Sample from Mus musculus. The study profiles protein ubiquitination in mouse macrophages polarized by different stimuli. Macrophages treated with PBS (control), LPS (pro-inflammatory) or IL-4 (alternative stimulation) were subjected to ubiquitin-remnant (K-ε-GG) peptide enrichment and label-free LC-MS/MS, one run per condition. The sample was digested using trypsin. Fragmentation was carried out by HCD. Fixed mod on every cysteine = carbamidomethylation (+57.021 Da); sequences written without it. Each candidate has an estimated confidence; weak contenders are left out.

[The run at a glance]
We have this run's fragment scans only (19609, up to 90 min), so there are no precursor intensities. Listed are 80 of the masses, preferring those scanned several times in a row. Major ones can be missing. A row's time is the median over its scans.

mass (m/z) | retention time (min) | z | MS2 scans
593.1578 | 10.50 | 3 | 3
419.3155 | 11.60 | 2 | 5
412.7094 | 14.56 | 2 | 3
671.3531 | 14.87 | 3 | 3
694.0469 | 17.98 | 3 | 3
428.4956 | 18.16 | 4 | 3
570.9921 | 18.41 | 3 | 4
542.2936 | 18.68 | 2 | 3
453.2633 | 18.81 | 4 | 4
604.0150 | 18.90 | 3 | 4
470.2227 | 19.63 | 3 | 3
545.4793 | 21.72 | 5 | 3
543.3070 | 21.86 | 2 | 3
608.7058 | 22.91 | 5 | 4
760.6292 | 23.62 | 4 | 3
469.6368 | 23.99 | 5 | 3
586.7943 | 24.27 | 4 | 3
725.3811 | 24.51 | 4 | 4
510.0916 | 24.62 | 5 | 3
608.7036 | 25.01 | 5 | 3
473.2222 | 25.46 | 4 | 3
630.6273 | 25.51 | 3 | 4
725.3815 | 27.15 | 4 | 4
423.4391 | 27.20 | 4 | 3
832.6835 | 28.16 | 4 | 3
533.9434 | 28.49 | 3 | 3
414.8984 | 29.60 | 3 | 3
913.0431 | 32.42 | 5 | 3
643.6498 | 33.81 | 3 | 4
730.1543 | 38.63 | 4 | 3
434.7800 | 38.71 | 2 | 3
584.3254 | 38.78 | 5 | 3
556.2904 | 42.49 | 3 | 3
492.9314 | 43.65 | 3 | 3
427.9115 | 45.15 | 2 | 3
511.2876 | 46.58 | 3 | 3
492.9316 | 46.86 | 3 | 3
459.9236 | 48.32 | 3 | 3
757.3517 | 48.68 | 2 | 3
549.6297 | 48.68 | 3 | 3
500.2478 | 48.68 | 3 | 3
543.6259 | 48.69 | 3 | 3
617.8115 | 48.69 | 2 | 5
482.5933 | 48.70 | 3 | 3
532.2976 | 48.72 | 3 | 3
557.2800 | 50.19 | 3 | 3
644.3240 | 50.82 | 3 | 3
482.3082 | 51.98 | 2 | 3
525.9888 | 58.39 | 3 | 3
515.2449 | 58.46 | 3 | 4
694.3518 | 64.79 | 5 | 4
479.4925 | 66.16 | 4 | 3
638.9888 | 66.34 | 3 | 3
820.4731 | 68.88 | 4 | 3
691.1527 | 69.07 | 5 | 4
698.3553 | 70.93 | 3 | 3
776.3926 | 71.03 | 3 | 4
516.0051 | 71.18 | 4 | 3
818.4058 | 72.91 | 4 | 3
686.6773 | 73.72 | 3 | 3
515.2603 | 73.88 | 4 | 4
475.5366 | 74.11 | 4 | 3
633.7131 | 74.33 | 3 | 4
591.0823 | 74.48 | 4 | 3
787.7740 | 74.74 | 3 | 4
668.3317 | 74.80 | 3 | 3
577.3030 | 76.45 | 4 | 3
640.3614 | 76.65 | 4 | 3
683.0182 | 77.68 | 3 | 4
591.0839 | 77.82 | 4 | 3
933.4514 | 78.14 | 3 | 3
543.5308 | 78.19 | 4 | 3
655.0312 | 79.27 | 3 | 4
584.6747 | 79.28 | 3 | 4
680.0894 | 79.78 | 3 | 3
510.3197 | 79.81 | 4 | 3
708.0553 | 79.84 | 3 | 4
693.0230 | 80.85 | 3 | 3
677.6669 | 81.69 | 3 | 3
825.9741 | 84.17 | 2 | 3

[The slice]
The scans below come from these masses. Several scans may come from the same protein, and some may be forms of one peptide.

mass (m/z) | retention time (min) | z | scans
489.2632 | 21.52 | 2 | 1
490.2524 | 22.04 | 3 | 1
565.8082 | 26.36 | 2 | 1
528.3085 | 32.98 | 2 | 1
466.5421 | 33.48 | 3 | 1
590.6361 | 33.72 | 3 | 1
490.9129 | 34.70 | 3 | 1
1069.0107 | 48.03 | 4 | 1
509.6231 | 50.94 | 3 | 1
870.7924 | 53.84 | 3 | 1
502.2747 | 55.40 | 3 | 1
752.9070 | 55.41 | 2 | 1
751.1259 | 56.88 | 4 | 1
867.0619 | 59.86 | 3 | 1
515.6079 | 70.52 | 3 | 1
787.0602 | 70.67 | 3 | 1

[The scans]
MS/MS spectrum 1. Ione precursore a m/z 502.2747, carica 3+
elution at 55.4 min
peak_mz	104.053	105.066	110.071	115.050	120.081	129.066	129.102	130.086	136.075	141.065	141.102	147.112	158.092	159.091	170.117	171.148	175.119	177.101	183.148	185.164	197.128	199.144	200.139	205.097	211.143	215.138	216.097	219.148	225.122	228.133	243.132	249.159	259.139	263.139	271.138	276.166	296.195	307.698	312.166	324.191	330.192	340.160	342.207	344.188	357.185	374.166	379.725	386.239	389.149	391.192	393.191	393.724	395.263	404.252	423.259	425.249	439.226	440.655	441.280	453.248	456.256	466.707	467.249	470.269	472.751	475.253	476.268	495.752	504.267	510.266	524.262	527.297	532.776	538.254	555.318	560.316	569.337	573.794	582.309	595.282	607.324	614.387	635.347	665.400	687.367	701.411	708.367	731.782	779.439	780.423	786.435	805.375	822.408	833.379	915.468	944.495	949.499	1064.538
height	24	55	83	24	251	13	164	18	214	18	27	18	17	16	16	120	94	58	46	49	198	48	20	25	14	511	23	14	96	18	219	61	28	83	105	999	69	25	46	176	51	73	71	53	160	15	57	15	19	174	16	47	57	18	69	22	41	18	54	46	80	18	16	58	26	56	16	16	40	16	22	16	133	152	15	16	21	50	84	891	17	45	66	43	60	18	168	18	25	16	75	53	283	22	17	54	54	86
Top hit: ELVVK[GG]NLGFDTR [99%]
Source protein: ATP-dependent 6-phosphofructokinase, platelet type (Pfkp, Q9WUA3)
Fragment annotation: 175.119 = y1+, 276.166 = y2+, 391.192 = y3+, 538.254 = y4+, 595.282 = y5+, 708.367 = y6+, 822.408 = y7+, 1064.538 = y8+, 532.776 = y8++, 582.309 = y9++, 243.132 = b2+, 342.207 = b3+, 158.092 = y1-NH3+, 259.139 = y2-NH3+, 374.166 = y3-NH3+, 805.375 = y7-NH3+, 524.262 = y8-NH3++, 573.794 = y9-NH3++, 225.122 = b2-H2O+, 324.191 = b3-H2O+, 423.259 = b4-H2O+, 665.400 = b5-H2O+, 779.439 = b6-H2O+, 780.423 = b6-NH3+, 215.138 = a2+, 171.148 = VV-CO internal, 177.101 = GF-CO internal, 199.144 = VV internal, 200.139 = NL-CO internal, 205.097 = GF internal, 228.133 = NL internal, 357.185 = K[GG]N internal, 441.280 = VVK[GG] internal, 456.256 = VK[GG]N internal, 470.269 = K[GG]NL internal, 569.337 = VK[GG]NL internal, 120.081 = F immonium

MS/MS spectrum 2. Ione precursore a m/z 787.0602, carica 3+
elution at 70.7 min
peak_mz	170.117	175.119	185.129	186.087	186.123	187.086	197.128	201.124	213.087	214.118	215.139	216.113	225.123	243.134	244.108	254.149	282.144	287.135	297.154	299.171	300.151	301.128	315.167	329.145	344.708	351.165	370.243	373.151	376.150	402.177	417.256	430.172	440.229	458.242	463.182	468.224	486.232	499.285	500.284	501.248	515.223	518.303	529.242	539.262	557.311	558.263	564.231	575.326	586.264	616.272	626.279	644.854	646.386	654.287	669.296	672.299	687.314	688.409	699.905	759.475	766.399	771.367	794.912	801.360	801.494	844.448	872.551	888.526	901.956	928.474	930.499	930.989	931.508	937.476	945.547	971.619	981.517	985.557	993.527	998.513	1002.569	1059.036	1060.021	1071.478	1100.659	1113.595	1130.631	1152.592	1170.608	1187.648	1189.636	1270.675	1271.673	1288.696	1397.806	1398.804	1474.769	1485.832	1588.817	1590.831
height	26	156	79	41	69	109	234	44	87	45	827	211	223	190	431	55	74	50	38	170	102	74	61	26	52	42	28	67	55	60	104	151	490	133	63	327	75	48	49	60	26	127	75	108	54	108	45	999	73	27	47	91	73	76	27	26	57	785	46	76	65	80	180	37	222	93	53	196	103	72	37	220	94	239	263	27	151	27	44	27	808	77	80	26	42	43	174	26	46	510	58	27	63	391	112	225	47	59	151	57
Top hit: EIGWADVGGWTGQGGSILGTK[GG]R [90%]
Source protein: ATP-dependent 6-phosphofructokinase, platelet type (Pfkp, Q9WUA3)
Fragment annotation: 175.119 = y1+, 417.256 = y2+, 518.303 = y3+, 575.326 = y4+, 688.409 = y5+, 344.708 = y5++, 801.494 = y6+, 888.526 = y7+, 945.547 = y8+, 1002.569 = y9+, 1130.631 = y10+, 1187.648 = y11+, 1288.696 = y12+, 644.854 = y12++, 1474.769 = y13+, 766.399 = y14++, 1588.817 = y15+, 794.912 = y15++, 844.448 = y16++, 901.956 = y17++, 937.476 = y18++, 1059.036 = y20++, 243.134 = b2+, 486.232 = b4+, 672.299 = b6+, 771.367 = b7+, 1071.478 = b10+, 557.311 = y4-H2O+, 1113.595 = y10-NH3+, 1270.675 = y12-H2O+, 1271.673 = y12-NH3+, 928.474 = y18-H2O++, 225.123 = b2-H2O+, 282.144 = b3-H2O+, 468.224 = b4-H2O+, 539.262 = b5-H2O+, 654.287 = b6-H2O+, 215.139 = a2+, 458.242 = a4+, 186.087 = GQ internal, 201.124 = SI internal, 214.118 = VGG internal, 216.113 = GW-CO internal, 244.108 = GW internal, 287.135 = TGQ internal, 301.128 = GGW internal, 315.167 = GGSI internal, 329.145 = DVGG internal, 373.151 = WAD internal, 402.177 = GGWT internal, 430.172 = GWAD internal

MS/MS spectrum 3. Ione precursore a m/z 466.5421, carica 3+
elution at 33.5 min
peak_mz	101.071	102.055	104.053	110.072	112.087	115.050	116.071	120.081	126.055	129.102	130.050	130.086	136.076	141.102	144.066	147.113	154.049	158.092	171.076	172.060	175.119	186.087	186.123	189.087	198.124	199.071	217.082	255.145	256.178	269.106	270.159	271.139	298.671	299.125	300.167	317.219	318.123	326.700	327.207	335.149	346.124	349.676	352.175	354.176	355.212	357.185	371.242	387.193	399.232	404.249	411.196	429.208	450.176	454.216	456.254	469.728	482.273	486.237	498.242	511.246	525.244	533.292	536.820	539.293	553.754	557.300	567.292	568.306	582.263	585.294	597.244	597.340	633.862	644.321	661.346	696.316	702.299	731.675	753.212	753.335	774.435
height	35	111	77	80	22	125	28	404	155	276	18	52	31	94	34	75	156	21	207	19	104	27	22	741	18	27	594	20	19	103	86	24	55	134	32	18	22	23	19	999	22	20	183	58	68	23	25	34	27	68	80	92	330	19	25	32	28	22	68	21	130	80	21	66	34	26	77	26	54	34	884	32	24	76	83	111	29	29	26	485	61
Top hit: SEEGK[GG]GVFDCR [99%]
Source protein: ATP-dependent 6-phosphofructokinase, platelet type (Pfkp, Q9WUA3)
Fragment annotation: 175.119 = y1+, 335.149 = y2+, 450.176 = y3+, 597.244 = y4+, 299.125 = y4++, 696.316 = y5+, 753.335 = y6+, 498.242 = y7++, 217.082 = b2+, 346.124 = b3+, 702.299 = b6+, 158.092 = y1-NH3+, 582.263 = y9-H2O++, 199.071 = b2-H2O+, 189.087 = a2+, 300.167 = GK[GG] internal, 357.185 = GK[GG]G internal, 399.232 = K[GG]GV internal, 411.196 = EGK[GG]-H2O internal, 429.208 = EGK[GG] internal, 456.254 = GK[GG]GV internal, 102.055 = E immonium, 112.087 = R-NH3 immonium, 120.081 = F immonium

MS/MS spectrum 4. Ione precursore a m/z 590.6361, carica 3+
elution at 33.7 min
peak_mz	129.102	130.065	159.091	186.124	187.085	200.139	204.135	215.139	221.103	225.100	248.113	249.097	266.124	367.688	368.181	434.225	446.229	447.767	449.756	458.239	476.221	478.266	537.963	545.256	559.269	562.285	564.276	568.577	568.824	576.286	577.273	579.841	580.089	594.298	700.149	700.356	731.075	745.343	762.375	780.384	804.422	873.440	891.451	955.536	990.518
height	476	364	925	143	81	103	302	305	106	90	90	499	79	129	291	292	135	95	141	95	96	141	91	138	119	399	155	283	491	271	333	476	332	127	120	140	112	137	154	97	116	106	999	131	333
Top hit: QHINTWVSK[GG]QTEGK [99%]
Source protein: Leukocyte elastase inhibitor (Serpinb9, O08797)
Fragment annotation: 204.135 = y2+, 434.225 = y4+, 562.285 = y5+, 804.422 = y6+, 891.451 = y7+, 446.229 = y7++, 990.518 = y8+, 266.124 = b2+, 594.298 = b5+, 780.384 = b6+, 129.102 = y1-H2O+, 186.124 = y2-H2O+, 545.256 = y5-NH3+, 873.440 = y7-H2O+, 248.113 = b2-H2O+, 249.097 = b2-NH3+, 476.221 = b4-NH3+, 576.286 = b5-H2O+, 577.273 = b5-NH3+, 762.375 = b6-H2O+, 458.239 = SK[GG]Q internal, 159.091 = W immonium

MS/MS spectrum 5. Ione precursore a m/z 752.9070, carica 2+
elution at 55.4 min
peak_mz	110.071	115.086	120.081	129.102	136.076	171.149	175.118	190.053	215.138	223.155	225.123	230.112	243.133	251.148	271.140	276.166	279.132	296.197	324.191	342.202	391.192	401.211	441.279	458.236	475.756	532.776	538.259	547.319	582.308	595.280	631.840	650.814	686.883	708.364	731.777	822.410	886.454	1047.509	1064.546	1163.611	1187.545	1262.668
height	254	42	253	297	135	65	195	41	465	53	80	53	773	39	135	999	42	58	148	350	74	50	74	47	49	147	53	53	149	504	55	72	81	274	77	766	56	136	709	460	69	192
The same neutral mass as scan 1, at another charge and at about the same time. Shared peaks include scan 1's y3+, y4+, y5+, y6+, y7+, y8+, y8++ and y9++.
Top hit: ELVVK[GG]NLGFDTR [99%]
Source protein: ATP-dependent 6-phosphofructokinase, platelet type (Pfkp, Q9WUA3)
Fragment annotation: 175.118 = y1+, 276.166 = y2+, 391.192 = y3+, 538.259 = y4+, 595.280 = y5+, 708.364 = y6+, 822.410 = y7+, 1064.546 = y8+, 532.776 = y8++, 1163.611 = y9+, 582.308 = y9++, 631.840 = y10++, 243.133 = b2+, 342.202 = b3+, 1047.509 = y8-NH3+, 225.123 = b2-H2O+, 324.191 = b3-H2O+, 215.138 = a2+, 441.279 = VVK[GG] internal, 120.081 = F immonium

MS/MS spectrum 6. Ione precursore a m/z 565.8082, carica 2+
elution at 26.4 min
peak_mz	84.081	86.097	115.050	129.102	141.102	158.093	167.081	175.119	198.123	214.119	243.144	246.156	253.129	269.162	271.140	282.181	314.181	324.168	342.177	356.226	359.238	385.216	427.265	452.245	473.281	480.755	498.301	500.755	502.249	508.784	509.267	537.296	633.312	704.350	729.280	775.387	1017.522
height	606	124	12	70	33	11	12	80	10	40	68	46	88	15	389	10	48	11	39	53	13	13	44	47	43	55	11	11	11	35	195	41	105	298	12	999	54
Top hit: LK[GG]AACNLAR [99%]
Source protein: ATP-dependent 6-phosphofructokinase, platelet type (Pfkp, Q9WUA3)
Fragment annotation: 175.119 = y1+, 246.156 = y2+, 359.238 = y3+, 473.281 = y4+, 633.312 = y5+, 704.350 = y6+, 775.387 = y7+, 1017.522 = y8+, 509.267 = y8++, 356.226 = b2+, 427.265 = b3+, 498.301 = b4+, 158.093 = y1-NH3+, 500.755 = y8-NH3++, 314.181 = K[GG]A internal, 385.216 = K[GG]AA internal, 86.097 = L/I immonium

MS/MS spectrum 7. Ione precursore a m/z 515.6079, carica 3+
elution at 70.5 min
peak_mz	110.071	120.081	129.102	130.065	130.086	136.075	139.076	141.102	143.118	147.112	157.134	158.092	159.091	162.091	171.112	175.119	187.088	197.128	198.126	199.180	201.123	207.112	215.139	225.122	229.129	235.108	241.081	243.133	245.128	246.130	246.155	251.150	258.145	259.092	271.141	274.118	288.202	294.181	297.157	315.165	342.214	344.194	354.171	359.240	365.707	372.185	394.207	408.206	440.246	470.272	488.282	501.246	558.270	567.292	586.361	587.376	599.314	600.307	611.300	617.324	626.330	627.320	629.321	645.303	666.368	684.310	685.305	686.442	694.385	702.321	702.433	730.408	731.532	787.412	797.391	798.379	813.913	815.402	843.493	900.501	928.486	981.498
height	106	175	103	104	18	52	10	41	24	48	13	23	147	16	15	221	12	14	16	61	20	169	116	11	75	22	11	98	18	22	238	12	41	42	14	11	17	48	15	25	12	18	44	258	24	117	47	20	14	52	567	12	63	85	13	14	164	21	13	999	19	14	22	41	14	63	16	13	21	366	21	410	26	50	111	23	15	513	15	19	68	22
Top hit: K[GG]EWSGLLEELAR [99%]
Source protein: ATP-dependent 6-phosphofructokinase, platelet type (Pfkp, Q9WUA3)
Fragment annotation: 175.119 = y1+, 246.155 = y2+, 359.240 = y3+, 488.282 = y4+, 617.324 = y5+, 730.408 = y6+, 365.707 = y6++, 843.493 = y7+, 372.185 = b2+, 558.270 = b3+, 645.303 = b4+, 702.321 = b5+, 815.402 = b6+, 408.206 = b6++, 928.486 = b7+, 158.092 = y1-NH3+, 229.129 = y2-NH3+, 342.214 = y3-NH3+, 470.272 = y4-H2O+, 599.314 = y5-H2O+, 684.310 = b5-H2O+, 797.391 = b6-H2O+, 798.379 = b6-NH3+, 344.194 = a2+, 787.412 = a6+, 143.118 = GL-CO internal, 171.112 = GL internal, 215.139 = LE-CO internal, 225.122 = LE-H2O internal, 241.081 = EE-H2O internal, 243.133 = LE internal, 258.145 = SGL internal, 259.092 = EE internal, 274.118 = WS internal, 159.091 = W immonium

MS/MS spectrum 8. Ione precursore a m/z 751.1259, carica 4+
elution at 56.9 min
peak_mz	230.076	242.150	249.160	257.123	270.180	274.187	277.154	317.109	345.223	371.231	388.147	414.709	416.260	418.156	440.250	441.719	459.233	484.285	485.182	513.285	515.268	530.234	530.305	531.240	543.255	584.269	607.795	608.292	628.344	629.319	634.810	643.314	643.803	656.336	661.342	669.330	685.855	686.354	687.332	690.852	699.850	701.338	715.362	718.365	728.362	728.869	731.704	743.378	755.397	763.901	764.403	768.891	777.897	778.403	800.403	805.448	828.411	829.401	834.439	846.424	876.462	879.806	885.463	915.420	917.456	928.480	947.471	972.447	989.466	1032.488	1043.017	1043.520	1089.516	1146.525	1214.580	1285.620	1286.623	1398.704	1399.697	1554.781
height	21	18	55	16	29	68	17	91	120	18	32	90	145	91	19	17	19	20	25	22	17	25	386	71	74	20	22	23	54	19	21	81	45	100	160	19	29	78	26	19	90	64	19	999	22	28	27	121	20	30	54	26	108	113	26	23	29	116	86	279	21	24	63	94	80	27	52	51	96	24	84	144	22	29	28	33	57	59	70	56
Top hit: YLEHLSGDGK[GG]AIGVLTSGGDAQGMNAAVR [99%]
Source protein: ATP-dependent 6-phosphofructokinase, platelet type (Pfkp, Q9WUA3)
Fragment annotation: 274.187 = y2+, 345.223 = y3+, 416.260 = y4+, 530.305 = y5+, 661.342 = y6+, 718.365 = y7+, 846.424 = y8+, 917.456 = y9+, 459.233 = y9++, 1032.488 = y10+, 1089.516 = y11+, 1146.525 = y12+, 277.154 = b2+, 543.255 = b4+, 656.336 = b5+, 743.378 = b6+, 800.403 = b7+, 915.420 = b8+, 972.447 = b9+, 1214.580 = b10+, 607.795 = b10++, 1285.620 = b11+, 643.314 = b11++, 1398.704 = b12+, 699.850 = b12++, 728.362 = b13++, 1554.781 = b14+, 777.897 = b14++, 834.439 = b15++, 928.480 = b17++, 1043.017 = b20++, 513.285 = y5-NH3+, 701.338 = y7-NH3+, 829.401 = y8-NH3+, 885.463 = y19-H2O++, 690.852 = b12-H2O++, 768.891 = b14-H2O++, 876.462 = b16-NH3++, 249.160 = a2+, 628.344 = a5+, 230.076 = GDG internal, 242.150 = AIG internal, 257.123 = AQG internal, 270.180 = IGV internal, 317.109 = SGDG internal, 371.231 = GVLT internal, 484.285 = GK[GG]AI internal, 608.292 = b10++ M+1, 728.869 = b13++ M+1, 778.403 = b14++ M+1, 1043.520 = b20++ M+1, 1399.697 = b12+ M+1

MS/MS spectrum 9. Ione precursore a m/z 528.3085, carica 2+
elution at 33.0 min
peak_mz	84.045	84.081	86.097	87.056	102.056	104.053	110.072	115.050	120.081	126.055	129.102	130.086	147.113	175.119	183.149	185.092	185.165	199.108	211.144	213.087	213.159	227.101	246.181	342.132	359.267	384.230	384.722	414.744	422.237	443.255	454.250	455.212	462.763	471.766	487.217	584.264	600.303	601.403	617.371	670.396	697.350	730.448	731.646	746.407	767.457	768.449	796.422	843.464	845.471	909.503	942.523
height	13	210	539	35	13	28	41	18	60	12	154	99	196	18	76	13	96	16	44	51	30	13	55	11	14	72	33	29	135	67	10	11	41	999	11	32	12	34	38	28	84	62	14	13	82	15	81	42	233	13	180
Top hit: LPDEK[GG]IVK [99%]
Source protein: ATP-dependent 6-phosphofructokinase, platelet type (Pfkp, Q9WUA3)
Fragment annotation: 147.113 = y1+, 246.181 = y2+, 359.267 = y3+, 601.403 = y4+, 730.448 = y5+, 845.471 = y6+, 942.523 = y7+, 471.766 = y7++, 211.144 = b2+, 455.212 = b4+, 697.350 = b5+, 909.503 = b7+, 129.102 = y1-H2O+, 130.086 = y1-NH3+, 462.763 = y7-H2O++, 183.149 = a2+, 185.092 = PD-CO internal, 185.165 = IV-CO internal, 213.087 = PD internal, 213.159 = IV internal, 342.132 = PDE internal, 487.217 = DEK[GG] internal, 584.264 = PDEK[GG] internal, 796.422 = PDEK[GG]IV internal, 84.045 = E-H2O immonium, 84.081 = K-NH3 immonium, 86.097 = L/I immonium, 102.056 = E immonium

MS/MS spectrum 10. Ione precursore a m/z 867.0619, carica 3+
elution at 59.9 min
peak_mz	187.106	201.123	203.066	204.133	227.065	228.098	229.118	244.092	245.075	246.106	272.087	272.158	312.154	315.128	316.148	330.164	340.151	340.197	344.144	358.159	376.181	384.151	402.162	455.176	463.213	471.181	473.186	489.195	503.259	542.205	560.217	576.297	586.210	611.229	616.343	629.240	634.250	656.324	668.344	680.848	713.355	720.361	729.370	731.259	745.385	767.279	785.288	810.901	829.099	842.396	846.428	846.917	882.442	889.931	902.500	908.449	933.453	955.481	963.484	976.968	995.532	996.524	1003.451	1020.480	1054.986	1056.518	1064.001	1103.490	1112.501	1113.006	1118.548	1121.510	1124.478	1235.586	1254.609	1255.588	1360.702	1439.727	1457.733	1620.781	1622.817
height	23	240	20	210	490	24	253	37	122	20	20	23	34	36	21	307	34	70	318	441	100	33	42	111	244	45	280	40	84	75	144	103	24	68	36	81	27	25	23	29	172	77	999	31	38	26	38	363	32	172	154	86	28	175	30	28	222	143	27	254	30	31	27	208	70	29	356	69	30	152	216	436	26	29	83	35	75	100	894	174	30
Top hit: [Acetyl]-SDLDSSSSSAYPK[GG]YLEHLSGDGK [99%]
Source protein: ATP-dependent 6-phosphofructokinase, platelet type (Pfkp, Q9WUA3)
Fragment annotation: 204.133 = y2+, 376.181 = y4+, 463.213 = y5+, 576.297 = y6+, 713.355 = y7+, 842.396 = y8+, 955.481 = y9+, 1118.548 = y10+, 680.848 = y11++, 1457.733 = y12+, 729.370 = y12++, 1620.781 = y13+, 810.901 = y13++, 846.428 = y14++, 889.931 = y15++, 933.453 = y16++, 976.968 = y17++, 1020.480 = y18++, 1064.001 = y19++, 1121.510 = y20++, 245.075 = b2+, 358.159 = b3+, 473.186 = b4+, 560.217 = b5+, 1112.501 = b19++, 187.106 = y2-NH3+, 1439.727 = y12-H2O+, 720.361 = y12-H2O++, 1054.986 = y19-H2O++, 1113.006 = y20-NH3++, 227.065 = b2-H2O+, 340.151 = b3-H2O+, 455.176 = b4-H2O+, 542.205 = b5-H2O+, 629.240 = b6-H2O+, 1103.490 = b19-H2O++, 330.164 = a3+, 201.123 = LS internal, 203.066 = DS internal, 228.098 = SSA-H2O internal, 229.118 = DL internal, 246.106 = SSA internal, 316.148 = LDS internal, 340.197 = PK[GG] internal, 344.144 = DLD internal, 503.259 = YPK[GG] internal, 616.343 = PK[GG]YL internal, 745.385 = PK[GG]YLE internal, 882.442 = PK[GG]YLEH internal

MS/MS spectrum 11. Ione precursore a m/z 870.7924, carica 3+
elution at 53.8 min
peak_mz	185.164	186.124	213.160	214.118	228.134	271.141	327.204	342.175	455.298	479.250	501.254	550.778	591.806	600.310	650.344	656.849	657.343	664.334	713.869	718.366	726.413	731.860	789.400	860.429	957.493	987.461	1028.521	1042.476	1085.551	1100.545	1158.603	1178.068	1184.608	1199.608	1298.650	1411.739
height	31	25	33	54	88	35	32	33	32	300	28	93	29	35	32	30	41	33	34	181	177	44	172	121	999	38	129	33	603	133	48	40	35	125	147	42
Top hit: IVK[GG]SNCNVAVINVGAPAAGMNAAVR [99%]
Source protein: ATP-dependent 6-phosphofructokinase, platelet type (Pfkp, Q9WUA3)
Fragment annotation: 718.366 = y7+, 789.400 = y8+, 860.429 = y9+, 957.493 = y10+, 479.250 = y10++, 1028.521 = y11+, 1085.551 = y12+, 1184.608 = y13+, 1298.650 = y14+, 1411.739 = y15+, 213.160 = b2+, 455.298 = b3+, 1100.545 = b9+, 550.778 = b9++, 1199.608 = b10+, 600.310 = b10++, 656.849 = b11++, 713.869 = b12++, 591.806 = b10-NH3++, 185.164 = a2+, 186.124 = NV-CO internal, 214.118 = NV internal, 228.134 = IN internal, 271.141 = NVG internal, 327.204 = VIN internal, 342.175 = NVGA internal

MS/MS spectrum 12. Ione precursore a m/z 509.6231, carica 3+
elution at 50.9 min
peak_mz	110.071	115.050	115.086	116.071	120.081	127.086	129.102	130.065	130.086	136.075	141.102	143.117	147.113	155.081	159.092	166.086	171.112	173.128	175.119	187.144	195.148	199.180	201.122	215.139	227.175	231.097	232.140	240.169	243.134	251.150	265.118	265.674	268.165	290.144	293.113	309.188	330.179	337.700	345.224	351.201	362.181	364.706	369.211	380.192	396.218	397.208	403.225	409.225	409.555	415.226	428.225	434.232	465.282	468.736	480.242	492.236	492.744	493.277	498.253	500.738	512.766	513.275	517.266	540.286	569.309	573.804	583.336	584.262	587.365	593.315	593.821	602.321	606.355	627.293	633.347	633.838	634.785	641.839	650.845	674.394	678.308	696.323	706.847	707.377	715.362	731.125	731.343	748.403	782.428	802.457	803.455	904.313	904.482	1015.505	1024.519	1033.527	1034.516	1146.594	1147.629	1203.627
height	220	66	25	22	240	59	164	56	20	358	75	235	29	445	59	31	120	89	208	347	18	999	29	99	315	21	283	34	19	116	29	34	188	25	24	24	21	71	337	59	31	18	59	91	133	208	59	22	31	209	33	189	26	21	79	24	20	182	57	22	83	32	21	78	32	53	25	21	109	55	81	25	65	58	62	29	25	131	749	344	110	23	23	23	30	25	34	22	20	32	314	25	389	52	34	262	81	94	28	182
Top hit: LLPGLETESK[GG]LGR [99%]
Source protein: Dynein axonemal assembly factor 5 (Dnaaf5, B9EJR8)
Fragment annotation: 175.119 = y1+, 232.140 = y2+, 345.224 = y3+, 587.365 = y4+, 674.394 = y5+, 337.700 = y5++, 904.482 = y7+, 1033.527 = y8+, 517.266 = y8++, 573.804 = y9++, 1203.627 = y10+, 602.321 = y10++, 650.845 = y11++, 434.232 = y11+++, 227.175 = b2+, 1015.505 = y8-H2O+, 593.315 = y10-H2O++, 641.839 = y11-H2O++, 199.180 = a2+, 127.086 = PG-CO internal, 143.117 = GL-CO internal, 155.081 = PG internal, 171.112 = GL internal, 215.139 = LE-CO internal, 231.097 = ET internal, 243.134 = LE internal, 268.165 = LPG internal, 330.179 = SK[GG] internal, 397.208 = PGLE internal, 498.253 = PGLET internal, 627.293 = PGLETE internal, 593.821 = y10-H2O++ M+1

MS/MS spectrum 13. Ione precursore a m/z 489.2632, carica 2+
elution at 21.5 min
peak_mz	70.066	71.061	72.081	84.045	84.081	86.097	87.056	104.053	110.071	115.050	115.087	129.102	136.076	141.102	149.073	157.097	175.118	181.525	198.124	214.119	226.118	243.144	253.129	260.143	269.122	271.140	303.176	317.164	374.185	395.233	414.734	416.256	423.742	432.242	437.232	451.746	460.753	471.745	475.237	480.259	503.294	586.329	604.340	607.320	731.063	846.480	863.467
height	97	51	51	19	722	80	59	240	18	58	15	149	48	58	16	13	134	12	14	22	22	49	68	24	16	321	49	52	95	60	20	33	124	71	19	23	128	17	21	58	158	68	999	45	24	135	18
Top hit: MK[GG]TSIQR [99%]
Source protein: ATP-dependent 6-phosphofructokinase, platelet type (Pfkp, Q9WUA3)
Fragment annotation: 175.118 = y1+, 303.176 = y2+, 416.256 = y3+, 503.294 = y4+, 604.340 = y5+, 846.480 = y6+, 423.742 = y6++, 374.185 = b2+, 475.237 = b3+, 243.144 = y4-H2O++, 586.329 = y5-H2O+, 414.734 = y6-H2O++, 480.259 = precursor-H2O++, 84.045 = Q-NH3 immonium, 86.097 = L/I immonium, 104.053 = M immonium

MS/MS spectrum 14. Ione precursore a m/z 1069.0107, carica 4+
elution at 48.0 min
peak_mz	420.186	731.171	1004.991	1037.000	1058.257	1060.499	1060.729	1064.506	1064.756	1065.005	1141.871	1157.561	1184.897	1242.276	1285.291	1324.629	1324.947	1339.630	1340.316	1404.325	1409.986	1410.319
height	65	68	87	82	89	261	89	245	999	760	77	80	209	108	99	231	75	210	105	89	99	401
Top hit: no peptide assigned

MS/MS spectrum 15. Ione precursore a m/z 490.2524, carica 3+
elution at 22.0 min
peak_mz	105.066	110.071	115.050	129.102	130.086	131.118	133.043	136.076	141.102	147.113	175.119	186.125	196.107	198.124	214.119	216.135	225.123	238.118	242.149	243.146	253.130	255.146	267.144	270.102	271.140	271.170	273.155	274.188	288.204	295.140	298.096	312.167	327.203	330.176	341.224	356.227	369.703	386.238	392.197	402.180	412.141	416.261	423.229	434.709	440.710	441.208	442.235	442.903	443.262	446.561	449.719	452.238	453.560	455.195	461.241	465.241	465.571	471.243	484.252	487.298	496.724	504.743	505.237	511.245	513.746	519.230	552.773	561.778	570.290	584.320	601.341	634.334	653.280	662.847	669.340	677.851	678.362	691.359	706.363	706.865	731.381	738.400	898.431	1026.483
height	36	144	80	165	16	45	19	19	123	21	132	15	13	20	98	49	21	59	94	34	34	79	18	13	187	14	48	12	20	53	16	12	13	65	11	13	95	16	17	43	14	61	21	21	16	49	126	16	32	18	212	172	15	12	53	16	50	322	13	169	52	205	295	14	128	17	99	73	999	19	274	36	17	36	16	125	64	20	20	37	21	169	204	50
Top hit: SK[GG]LQCHNAQLR [99%]
Source protein: Centrosome-associated protein CEP250 (Cep250, Q60952)
Fragment annotation: 175.119 = y1+, 288.204 = y2+, 416.261 = y3+, 487.298 = y4+, 601.341 = y5+, 738.400 = y6+, 369.703 = y6++, 898.431 = y7+, 449.719 = y7++, 1026.483 = y8+, 513.746 = y8++, 570.290 = y9++, 691.359 = y10++, 461.241 = y10+++, 330.176 = b2+, 443.262 = b3+, 434.709 = b6++, 584.320 = y5-NH3+, 441.208 = y7-NH3++, 505.237 = y8-NH3++, 561.778 = y9-NH3++, 312.167 = b2-H2O+, 484.252 = precursor-H2O+++, 242.149 = LQ internal, 270.102 = CH-CO internal, 298.096 = CH internal, 356.227 = K[GG]L internal, 402.180 = LQC internal, 412.141 = CHN internal, 110.071 = H immonium, 133.043 = C(cam) immonium

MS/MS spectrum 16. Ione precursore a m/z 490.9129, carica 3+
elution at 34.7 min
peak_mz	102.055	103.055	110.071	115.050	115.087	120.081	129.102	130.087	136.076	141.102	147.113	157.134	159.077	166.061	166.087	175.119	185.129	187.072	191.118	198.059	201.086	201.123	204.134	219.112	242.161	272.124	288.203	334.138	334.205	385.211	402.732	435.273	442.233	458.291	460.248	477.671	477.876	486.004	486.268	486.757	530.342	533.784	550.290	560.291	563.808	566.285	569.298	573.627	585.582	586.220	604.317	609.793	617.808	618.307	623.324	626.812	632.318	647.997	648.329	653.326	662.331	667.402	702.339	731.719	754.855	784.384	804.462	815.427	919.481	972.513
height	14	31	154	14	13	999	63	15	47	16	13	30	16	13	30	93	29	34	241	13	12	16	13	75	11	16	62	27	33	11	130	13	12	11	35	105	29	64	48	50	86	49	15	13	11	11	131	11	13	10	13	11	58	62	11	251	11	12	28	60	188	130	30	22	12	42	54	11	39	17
Top hit: FADAFDHHK[GG]LR [99%]
Source protein: Kelch repeat and BTB (POZ) domain containing 7 (Kbtbd7, G5E8C2)
Fragment annotation: 175.119 = y1+, 288.203 = y2+, 530.342 = y3+, 667.402 = y4+, 334.205 = y4++, 804.462 = y5+, 402.732 = y5++, 919.481 = y6+, 460.248 = y6++, 533.784 = y7++, 569.298 = y8++, 626.812 = y9++, 662.331 = y10++, 219.112 = b2+, 334.138 = b3+, 560.291 = y8-H2O++, 617.808 = y9-H2O++, 618.307 = y9-NH3++, 653.326 = y10-H2O++, 191.118 = a2+, 159.077 = AD-CO internal, 187.072 = AD internal, 110.071 = H immonium, 120.081 = F immonium

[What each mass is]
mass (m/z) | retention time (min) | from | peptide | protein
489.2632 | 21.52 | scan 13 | MK[GG]TSIQR | Pfkp
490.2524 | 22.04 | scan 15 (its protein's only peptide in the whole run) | SK[GG]LQCHNAQLR | Cep250 (rests on one peptide)
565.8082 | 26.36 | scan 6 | LK[GG]AACNLAR | Pfkp
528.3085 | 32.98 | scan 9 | LPDEK[GG]IVK | Pfkp
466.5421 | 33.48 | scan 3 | SEEGK[GG]GVFDCR | Pfkp
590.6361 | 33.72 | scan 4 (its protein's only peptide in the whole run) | QHINTWVSK[GG]QTEGK | Serpinb9 (rests on one peptide)
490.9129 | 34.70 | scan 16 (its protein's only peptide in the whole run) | FADAFDHHK[GG]LR | Kbtbd7 (rests on one peptide)
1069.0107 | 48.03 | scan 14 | unlabelled | -
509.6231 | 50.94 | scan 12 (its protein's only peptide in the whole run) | LLPGLETESK[GG]LGR | Dnaaf5 (rests on one peptide)
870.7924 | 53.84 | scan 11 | IVK[GG]SNCNVAVINVGAPAAGMNAAVR | Pfkp
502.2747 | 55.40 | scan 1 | ELVVK[GG]NLGFDTR | Pfkp
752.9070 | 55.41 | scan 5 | ELVVK[GG]NLGFDTR | Pfkp
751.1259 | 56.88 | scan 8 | YLEHLSGDGK[GG]AIGVLTSGGDAQGMNAAVR | Pfkp
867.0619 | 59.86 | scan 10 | [Acetyl]-SDLDSSSSSAYPK[GG]YLEHLSGDGK | Pfkp
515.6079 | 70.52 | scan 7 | K[GG]EWSGLLEELAR | Pfkp
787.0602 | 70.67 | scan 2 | EIGWADVGGWTGQGGSILGTK[GG]R | Pfkp

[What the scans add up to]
- Scans 1, 2, 3, 5, 6, 7, 8, 9, 10, 11 and 13: 10 peptides of ATP-dependent 6-phosphofructokinase, platelet type (Pfkp, Q9WUA3). These scans cover residues 2-43, 107-115, 138-149, 289-300, 400-429, 459-480, 625-631 and 654-664 of its 784 residues.